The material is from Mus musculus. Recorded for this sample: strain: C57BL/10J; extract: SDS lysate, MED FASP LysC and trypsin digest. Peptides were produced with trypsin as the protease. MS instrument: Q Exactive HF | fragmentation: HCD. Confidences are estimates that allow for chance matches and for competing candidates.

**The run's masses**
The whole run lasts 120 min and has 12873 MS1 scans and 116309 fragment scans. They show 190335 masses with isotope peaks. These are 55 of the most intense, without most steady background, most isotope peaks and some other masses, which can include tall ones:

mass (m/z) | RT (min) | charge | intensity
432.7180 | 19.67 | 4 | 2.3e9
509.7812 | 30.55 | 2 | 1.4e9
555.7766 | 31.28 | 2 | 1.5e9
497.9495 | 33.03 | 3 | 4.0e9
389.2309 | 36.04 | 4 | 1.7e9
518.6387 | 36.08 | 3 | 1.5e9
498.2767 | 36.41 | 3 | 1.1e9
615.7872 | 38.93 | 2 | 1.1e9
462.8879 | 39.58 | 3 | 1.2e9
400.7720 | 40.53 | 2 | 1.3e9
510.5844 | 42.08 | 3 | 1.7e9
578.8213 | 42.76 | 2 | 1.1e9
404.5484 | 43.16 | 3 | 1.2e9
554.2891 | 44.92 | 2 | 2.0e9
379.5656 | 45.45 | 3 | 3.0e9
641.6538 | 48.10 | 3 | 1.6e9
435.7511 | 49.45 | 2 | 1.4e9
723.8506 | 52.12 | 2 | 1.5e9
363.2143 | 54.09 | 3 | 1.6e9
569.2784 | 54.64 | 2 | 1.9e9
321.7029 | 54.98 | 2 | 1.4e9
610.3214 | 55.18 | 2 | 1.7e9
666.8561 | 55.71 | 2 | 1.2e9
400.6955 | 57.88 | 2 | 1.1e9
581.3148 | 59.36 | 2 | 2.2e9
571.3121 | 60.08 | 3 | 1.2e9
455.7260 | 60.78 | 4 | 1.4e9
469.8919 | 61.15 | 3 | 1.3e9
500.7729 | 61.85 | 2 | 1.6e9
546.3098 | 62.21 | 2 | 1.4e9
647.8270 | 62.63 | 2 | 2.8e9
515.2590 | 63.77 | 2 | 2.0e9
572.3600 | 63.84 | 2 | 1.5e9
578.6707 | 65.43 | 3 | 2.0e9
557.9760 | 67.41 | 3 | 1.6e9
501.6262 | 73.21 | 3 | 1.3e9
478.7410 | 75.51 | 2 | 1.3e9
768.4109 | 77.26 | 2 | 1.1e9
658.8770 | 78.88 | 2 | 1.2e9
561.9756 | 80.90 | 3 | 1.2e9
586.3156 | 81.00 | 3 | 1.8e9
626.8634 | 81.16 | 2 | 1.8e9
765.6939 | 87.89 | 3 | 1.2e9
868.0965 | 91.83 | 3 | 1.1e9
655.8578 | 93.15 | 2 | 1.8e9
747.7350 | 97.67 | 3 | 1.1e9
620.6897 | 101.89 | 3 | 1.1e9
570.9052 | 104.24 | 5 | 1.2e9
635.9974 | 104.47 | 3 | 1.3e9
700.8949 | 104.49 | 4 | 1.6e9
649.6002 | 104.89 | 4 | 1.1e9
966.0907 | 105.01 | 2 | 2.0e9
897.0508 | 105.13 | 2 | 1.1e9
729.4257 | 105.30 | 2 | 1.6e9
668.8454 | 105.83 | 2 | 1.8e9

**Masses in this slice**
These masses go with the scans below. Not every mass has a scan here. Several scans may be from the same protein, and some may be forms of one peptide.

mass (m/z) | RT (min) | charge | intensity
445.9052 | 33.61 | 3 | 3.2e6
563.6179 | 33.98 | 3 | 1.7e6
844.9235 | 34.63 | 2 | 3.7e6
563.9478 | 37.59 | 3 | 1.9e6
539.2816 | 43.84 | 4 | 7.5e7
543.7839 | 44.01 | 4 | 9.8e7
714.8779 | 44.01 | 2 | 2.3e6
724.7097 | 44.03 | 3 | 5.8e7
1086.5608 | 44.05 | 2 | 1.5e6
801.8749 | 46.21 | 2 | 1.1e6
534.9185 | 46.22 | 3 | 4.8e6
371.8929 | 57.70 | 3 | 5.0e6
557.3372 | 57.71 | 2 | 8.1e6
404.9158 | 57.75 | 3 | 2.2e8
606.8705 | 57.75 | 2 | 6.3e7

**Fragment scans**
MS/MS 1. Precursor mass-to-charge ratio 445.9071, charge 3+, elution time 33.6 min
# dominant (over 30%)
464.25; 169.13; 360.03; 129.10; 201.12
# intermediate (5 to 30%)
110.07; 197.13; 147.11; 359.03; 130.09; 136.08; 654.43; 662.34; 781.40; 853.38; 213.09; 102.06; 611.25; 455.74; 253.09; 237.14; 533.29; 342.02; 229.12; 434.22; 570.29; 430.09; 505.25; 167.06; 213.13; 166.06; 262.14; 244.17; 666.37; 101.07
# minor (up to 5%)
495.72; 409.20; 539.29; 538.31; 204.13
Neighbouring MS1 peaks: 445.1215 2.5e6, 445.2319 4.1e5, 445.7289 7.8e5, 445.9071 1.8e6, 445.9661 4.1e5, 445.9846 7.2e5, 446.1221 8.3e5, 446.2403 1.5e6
Potential peptides:
1) PVPDPRAVNQDK, probability 75%
From: Sarcoplasmic/endoplasmic reticulum calcium ATPase 2 (Atp2a2, O55143) (or a close relative), if the peptide is right
Peak identities: imm. Q = 101.07; y(1)-H2O = 129.10; y(1)-NH3 = 130.09; y(1) = 147.11; a(2) = 169.13; b(2) = 197.13; internal PD = 213.09; y(2) = 262.14; b(4) = 409.20; y(8)-NH3++ = 455.74; y(8)++ = 464.25; internal PRAVN = 538.31; y(10)++ = 570.29; internal PRAVNQ = 666.37

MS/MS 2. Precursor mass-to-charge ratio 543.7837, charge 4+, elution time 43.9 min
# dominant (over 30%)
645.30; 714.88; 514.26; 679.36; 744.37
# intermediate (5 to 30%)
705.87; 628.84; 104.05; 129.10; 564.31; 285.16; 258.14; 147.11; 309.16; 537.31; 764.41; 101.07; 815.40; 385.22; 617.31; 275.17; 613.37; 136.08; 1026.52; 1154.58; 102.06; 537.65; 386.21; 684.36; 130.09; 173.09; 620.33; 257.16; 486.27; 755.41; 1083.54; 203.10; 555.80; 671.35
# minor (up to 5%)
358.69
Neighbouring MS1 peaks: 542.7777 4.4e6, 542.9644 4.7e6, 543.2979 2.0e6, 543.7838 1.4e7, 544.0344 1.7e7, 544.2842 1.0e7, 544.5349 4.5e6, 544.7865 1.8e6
Potential peptides:
1) IRDEMVATEQERTPLQQK, probability 99%
From: Sarcoplasmic/endoplasmic reticulum calcium ATPase 2 (Atp2a2, O55143)
Peak identities: imm. Q = 101.07; imm. E = 102.06; imm. M = 104.05; y(1)-H2O = 129.10; y(1)-NH3 = 130.09; y(1) = 147.11; internal AT = 173.09; y(2)-H2O = 257.16; y(2)-NH3 = 258.14; y(2) = 275.17; b(3) = 385.22; y(3)-NH3 = 386.21; a(4) = 486.27; b(4) = 514.26; y(9)-NH3++ = 555.80; y(9)++ = 564.31; a(5) = 617.31; y(10)-NH3++ = 620.33; y(10)++ = 628.84; b(5) = 645.30; y(11)++ = 679.36; y(12)-H2O++ = 705.87; y(12)++ = 714.88; b(6) = 744.37; y(13)-H2O++ = 755.41; y(13)++ = 764.41

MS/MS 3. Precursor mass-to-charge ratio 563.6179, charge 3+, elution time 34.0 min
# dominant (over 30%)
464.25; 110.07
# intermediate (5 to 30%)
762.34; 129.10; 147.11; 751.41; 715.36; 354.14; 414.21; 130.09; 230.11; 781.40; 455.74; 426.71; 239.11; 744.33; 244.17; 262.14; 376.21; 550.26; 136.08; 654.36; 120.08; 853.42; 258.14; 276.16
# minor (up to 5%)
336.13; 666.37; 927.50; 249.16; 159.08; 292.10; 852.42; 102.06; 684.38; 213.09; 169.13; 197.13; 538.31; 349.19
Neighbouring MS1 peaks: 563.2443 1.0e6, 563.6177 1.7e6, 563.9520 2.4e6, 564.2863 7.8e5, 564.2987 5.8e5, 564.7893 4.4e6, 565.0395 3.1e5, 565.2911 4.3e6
Potential peptides:
1) HTDPVPDPRAVNQDK, probability 90%
From: Sarcoplasmic/endoplasmic reticulum calcium ATPase 2 (Atp2a2, O55143) (or a close relative)
Peak identities: imm. H = 110.07; y(1)-H2O = 129.10; y(1)-NH3 = 130.09; y(1) = 147.11; internal PV-CO = 169.13; internal PV = 197.13; internal DP = 213.09; b(2) = 239.11; y(2) = 262.14; b(3)-H2O = 336.13; b(3) = 354.14; y(8)-NH3++ = 455.74; y(8)++ = 464.25; internal PRAVN = 538.31; b(5) = 550.26; internal PRAVNQ = 666.37; b(7)-H2O = 744.33; b(7) = 762.34; y(8) = 927.50

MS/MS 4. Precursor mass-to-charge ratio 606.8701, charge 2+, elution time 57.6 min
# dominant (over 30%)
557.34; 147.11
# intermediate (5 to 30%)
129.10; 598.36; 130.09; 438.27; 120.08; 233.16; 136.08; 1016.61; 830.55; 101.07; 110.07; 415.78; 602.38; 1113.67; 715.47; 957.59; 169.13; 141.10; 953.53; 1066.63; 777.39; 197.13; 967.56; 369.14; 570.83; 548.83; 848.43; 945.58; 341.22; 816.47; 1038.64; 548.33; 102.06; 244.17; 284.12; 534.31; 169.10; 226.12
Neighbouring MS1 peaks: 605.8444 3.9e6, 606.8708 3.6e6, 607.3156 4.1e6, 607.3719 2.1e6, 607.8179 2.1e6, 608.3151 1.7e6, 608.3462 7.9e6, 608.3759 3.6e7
Potential peptides:
1) VPADIRLTSIK, probability 99%
From: Sarcoplasmic/endoplasmic reticulum calcium ATPase 2 (Atp2a2, O55143)
Peak identities: y(1)-H2O = 129.10; y(1)-NH3 = 130.09; internal PA-CO = 141.10; y(1) = 147.11; internal PA = 169.10; a(2) = 169.13; b(2) = 197.13; internal PAD = 284.12; y(7)++ = 415.78; y(10)-H2O++ = 548.33; y(10)-NH3++ = 548.83; y(10)++ = 557.34; precursor-NH3++ = 598.36; y(7) = 830.55; y(8) = 945.58; y(9) = 1016.61; b(10) = 1066.63; y(10) = 1113.67

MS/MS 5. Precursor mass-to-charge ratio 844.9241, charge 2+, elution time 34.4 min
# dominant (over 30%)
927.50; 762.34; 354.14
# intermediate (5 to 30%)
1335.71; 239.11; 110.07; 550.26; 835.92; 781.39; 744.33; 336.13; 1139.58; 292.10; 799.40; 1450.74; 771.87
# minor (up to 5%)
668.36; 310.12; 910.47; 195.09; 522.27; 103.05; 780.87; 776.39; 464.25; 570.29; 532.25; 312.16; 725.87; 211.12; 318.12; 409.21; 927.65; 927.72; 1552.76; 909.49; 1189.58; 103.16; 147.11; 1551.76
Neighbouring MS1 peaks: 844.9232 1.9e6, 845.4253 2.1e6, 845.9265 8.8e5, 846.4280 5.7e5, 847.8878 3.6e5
The same neutral mass as scan 3, in a different charge state and at about the same time. Recurring here: scan 3's b(2), b(3), b(5), b(7), y(1), y(8) and y(8)++.
Potential peptides:
1) HTDPVPDPRAVNQDK, probability 90%
From: Sarcoplasmic/endoplasmic reticulum calcium ATPase 2 (Atp2a2, O55143) (or a close relative)
Peak identities: imm. H = 110.07; y(1) = 147.11; a(2) = 211.12; b(2) = 239.11; internal DPV = 312.16; b(3)-H2O = 336.13; b(3) = 354.14; internal DPVP = 409.21; y(8)++ = 464.25; a(5) = 522.27; b(5)-H2O = 532.25; b(5) = 550.26; y(10)++ = 570.29; y(12)++ = 668.36; y(13)++ = 725.87; b(7)-H2O = 744.33; b(7) = 762.34; b(14)++ = 771.87; y(14)++ = 776.39; precursor-H2O++ = 835.92; y(8)-H2O = 909.49; y(8)-NH3 = 910.47; y(8) = 927.50; y(10) = 1139.58; y(12) = 1335.71; y(13) = 1450.74

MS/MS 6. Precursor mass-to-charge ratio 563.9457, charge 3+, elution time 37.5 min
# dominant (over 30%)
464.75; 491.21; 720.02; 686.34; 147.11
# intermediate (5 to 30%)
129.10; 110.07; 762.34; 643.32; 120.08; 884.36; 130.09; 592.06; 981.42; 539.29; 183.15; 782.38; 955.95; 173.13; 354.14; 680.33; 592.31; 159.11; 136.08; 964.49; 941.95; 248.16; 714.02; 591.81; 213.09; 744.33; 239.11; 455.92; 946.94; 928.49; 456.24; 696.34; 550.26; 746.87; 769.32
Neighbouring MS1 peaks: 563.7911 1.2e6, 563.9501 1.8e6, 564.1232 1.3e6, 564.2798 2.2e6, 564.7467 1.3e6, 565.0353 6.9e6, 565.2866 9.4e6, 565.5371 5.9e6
Compared with scan 5, the neutral mass is about 0.98 Da heavier. Shared peaks include that scan's b(2), b(3), b(5), b(7) and y(1). Shifted by that mass, divided by the ion's charge: scan 5's y(8) to 928.49, y(8)++ to 464.75.
Potential peptides:
1) HTDPVPDPRAVN(deam)QDK, probability 60%
2) HTDPVPDPRAVNQ(deam)DK, probability 10%
The site of the modification is ambiguous.
From: Sarcoplasmic/endoplasmic reticulum calcium ATPase 2 (Atp2a2, O55143) (or a close relative), if the peptide is right
Peak identities (best match): imm. H = 110.07; y(1)-H2O = 129.10; y(1)-NH3 = 130.09; y(1) = 147.11; b(2) = 239.11; b(3) = 354.14; y(8)++ = 464.75; internal PRAVN(deam) = 539.29; b(5) = 550.26; b(7)-H2O = 744.33; b(7) = 762.34; y(8) = 928.49

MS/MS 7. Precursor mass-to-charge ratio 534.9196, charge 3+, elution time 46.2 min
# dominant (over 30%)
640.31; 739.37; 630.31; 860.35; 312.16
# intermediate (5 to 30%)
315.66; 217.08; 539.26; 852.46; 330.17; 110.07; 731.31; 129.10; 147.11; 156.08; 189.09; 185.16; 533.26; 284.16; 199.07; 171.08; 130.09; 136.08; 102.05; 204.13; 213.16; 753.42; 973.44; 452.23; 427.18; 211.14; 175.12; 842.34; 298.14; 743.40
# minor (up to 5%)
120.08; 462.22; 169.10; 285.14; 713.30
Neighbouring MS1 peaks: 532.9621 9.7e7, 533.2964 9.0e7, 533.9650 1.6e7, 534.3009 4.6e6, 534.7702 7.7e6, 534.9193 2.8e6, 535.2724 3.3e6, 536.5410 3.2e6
Potential peptides:
1) ERWGSN(deam)ELPAEEGK, probability 95%
From: Sarcoplasmic/endoplasmic reticulum calcium ATPase 2 (Atp2a2, O55143)
Peak identities: a(1) = 102.05; y(1)-H2O = 129.10; y(1)-NH3 = 130.09; y(1) = 147.11; y(2) = 204.13; internal PAE = 298.14; y(6)++ = 315.66; internal PAEE = 427.18; y(4) = 462.22; y(5) = 533.26; y(6) = 630.31; b(6)-H2O = 713.30; b(6) = 731.31; y(7) = 743.40; b(7)-H2O = 842.34; b(7) = 860.35; b(8) = 973.44

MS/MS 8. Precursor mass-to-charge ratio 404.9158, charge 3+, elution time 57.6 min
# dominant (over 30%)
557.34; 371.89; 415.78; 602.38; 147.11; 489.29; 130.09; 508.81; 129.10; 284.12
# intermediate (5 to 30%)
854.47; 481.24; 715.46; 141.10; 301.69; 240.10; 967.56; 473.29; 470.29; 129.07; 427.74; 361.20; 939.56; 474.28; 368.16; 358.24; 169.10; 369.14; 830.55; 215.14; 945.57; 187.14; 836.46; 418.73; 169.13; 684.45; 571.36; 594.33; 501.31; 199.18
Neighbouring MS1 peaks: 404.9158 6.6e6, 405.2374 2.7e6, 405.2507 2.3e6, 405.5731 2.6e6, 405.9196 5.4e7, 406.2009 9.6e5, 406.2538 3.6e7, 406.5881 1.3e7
Same neutral mass as scan 4, at another charge and at about the same time. The peaks in common include that scan's y(1), y(7), y(7)++, y(8) and y(10)++.
Potential peptides:
1) VPADIRLTSIK, probability 99%
From: Sarcoplasmic/endoplasmic reticulum calcium ATPase 2 (Atp2a2, O55143)
Peak identities: y(1)-H2O = 129.10; y(1)-NH3 = 130.09; y(1) = 147.11; a(2) = 169.13; internal PAD = 284.12; y(10)+++ = 371.89; y(7)++ = 415.78; y(8)++ = 473.29; y(9)++ = 508.81; y(10)++ = 557.34; y(7) = 830.55; y(8) = 945.57

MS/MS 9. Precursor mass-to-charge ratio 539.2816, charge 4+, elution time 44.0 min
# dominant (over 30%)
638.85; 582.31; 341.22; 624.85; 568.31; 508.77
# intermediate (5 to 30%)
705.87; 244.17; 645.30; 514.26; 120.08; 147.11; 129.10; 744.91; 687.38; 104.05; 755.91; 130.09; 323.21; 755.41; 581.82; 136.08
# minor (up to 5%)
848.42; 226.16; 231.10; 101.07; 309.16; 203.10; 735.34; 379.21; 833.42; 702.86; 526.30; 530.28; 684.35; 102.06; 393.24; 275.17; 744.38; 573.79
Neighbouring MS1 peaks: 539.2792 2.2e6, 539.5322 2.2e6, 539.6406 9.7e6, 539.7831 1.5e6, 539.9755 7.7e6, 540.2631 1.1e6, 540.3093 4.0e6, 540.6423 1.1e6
Potential peptides:
1) IRDEMVATEQERT(-h2o)PLQQK, probability 10%
2) IRDEMVAT(-h2o)EQERTPLQQK, probability 10%
3) IRDEMVATE(-h2o)QERTPLQQK, probability 5%
4) IRDEMVATEQE(-h2o)RTPLQQK, probability 5%
The site of the modification is ambiguous.
From: Sarcoplasmic/endoplasmic reticulum calcium ATPase 2 (Atp2a2, O55143), if the peptide is right
Peak identities (best match): imm. Q = 101.07; imm. E = 102.06; imm. M = 104.05; y(1)-H2O = 129.10; y(1)-NH3 = 130.09; y(1) = 147.11; y(2) = 275.17; b(4) = 514.26; b(5) = 645.30; y(12)++ = 705.87; b(6) = 744.38; y(13)++ = 755.41; y(13)++ M+1 = 755.91

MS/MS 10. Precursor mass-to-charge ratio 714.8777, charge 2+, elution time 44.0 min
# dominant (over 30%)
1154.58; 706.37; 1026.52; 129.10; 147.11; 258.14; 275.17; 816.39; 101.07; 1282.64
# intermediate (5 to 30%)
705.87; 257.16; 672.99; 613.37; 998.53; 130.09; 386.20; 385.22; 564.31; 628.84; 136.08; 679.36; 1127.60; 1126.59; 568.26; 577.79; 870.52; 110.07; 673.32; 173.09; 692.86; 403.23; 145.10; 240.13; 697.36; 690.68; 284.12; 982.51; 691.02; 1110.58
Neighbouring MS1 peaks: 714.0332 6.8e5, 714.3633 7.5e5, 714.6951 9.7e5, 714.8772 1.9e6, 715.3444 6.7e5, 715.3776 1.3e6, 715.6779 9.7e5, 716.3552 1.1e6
Compared with scan 2, the neutral mass is about 743.36 Da lighter. The two peak together, so the shorter may have broken off the longer in the ion source. Recurring here: scan 2's y(1), y(2), y(9)++, y(10)++ and y(11)++.
Potential peptides:
1) ATEQERTPLQQK, probability 99%
From: Sarcoplasmic/endoplasmic reticulum calcium ATPase 2 (Atp2a2, O55143)
Peak identities: imm. Q = 101.07; y(1)-H2O = 129.10; y(1)-NH3 = 130.09; a(2) = 145.10; y(1) = 147.11; b(2) = 173.09; y(2)-H2O = 257.16; y(2)-NH3 = 258.14; y(2) = 275.17; b(3)-H2O = 284.12; y(3)-H2O = 385.22; y(3)-NH3 = 386.20; y(3) = 403.23; y(9)++ = 564.31; b(10)++ = 577.79; y(5) = 613.37; y(10)++ = 628.84; y(11)++ = 679.36; precursor-H2O++ = 705.87; precursor-NH3++ = 706.37; b(7) = 816.39; y(7) = 870.52; a(9) = 998.53; b(9) = 1026.52; a(10) = 1126.59; a(10) M+1 = 1127.60; b(10) = 1154.58; b(11) = 1282.64

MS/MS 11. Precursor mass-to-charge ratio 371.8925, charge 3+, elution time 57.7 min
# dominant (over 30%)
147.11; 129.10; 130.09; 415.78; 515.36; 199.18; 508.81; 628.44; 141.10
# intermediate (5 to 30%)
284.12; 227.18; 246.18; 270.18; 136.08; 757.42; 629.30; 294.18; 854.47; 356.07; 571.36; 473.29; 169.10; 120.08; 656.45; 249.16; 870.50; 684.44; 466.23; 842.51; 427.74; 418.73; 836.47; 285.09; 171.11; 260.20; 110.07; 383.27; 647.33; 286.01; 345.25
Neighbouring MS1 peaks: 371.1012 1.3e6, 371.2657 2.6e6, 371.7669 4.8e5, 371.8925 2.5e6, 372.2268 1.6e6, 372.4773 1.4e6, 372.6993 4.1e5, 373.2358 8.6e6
Against scan 8, this peptide measures about 99.07 Da lighter. Shared peaks include that scan's y(1), y(7)++, y(8)++ and y(9)++.
Potential peptides:
1) PADIRLTSIK, probability 99%
From: Sarcoplasmic/endoplasmic reticulum calcium ATPase 2 (Atp2a2, O55143)
Peak identities: y(1)-H2O = 129.10; y(1)-NH3 = 130.09; a(2) = 141.10; y(1) = 147.11; b(2) = 169.10; y(2) = 260.20; b(3) = 284.12; y(7)++ = 415.78; b(8)-H2O++ = 418.73; b(8)++ = 427.74; y(8)++ = 473.29; y(9)++ = 508.81; b(8)-H2O = 836.47; b(8) = 854.47

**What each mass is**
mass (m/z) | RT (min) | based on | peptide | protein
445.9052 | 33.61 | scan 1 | PVPDPRAVNQDK (uncertain) | Atp2a2 (or a close relative), if the peptide is right
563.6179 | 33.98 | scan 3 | HTDPVPDPRAVNQDK | Atp2a2 (or a close relative)
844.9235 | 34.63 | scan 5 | HTDPVPDPRAVNQDK | Atp2a2 (or a close relative)
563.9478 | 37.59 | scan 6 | HTDPVPDPRAVN(deam)QDK (uncertain) | Atp2a2 (or a close relative), if the peptide is right
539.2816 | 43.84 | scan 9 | IRDEMVATEQERT(-h2o)PLQQK (only a guess) | Atp2a2, if the peptide is right
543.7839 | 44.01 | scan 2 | IRDEMVATEQERTPLQQK | Atp2a2
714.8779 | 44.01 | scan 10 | ATEQERTPLQQK | Atp2a2
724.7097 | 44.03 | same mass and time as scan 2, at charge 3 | IRDEMVATEQERTPLQQK | Atp2a2
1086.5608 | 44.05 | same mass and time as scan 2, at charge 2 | IRDEMVATEQERTPLQQK | Atp2a2
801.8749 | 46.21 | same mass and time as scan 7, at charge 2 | ERWGSN(deam)ELPAEEGK | Atp2a2
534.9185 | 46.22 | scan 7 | ERWGSN(deam)ELPAEEGK | Atp2a2
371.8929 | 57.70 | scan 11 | PADIRLTSIK | Atp2a2
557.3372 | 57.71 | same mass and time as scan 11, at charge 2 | PADIRLTSIK | Atp2a2
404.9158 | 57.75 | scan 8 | VPADIRLTSIK | Atp2a2
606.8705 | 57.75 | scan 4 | VPADIRLTSIK | Atp2a2

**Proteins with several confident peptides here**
- Scans 2, 3, 4, 5, 7, 8, 10 and 11: 6 peptides of Sarcoplasmic/endoplasmic reticulum calcium ATPase 2 (Atp2a2, O55143). These scans cover residues 34-47, 159-169, 190-204 and 235-252 of its 1044 residues. 1 of the peptides could also come from a close relative. Scans 1, 6 and 9 may belong here too.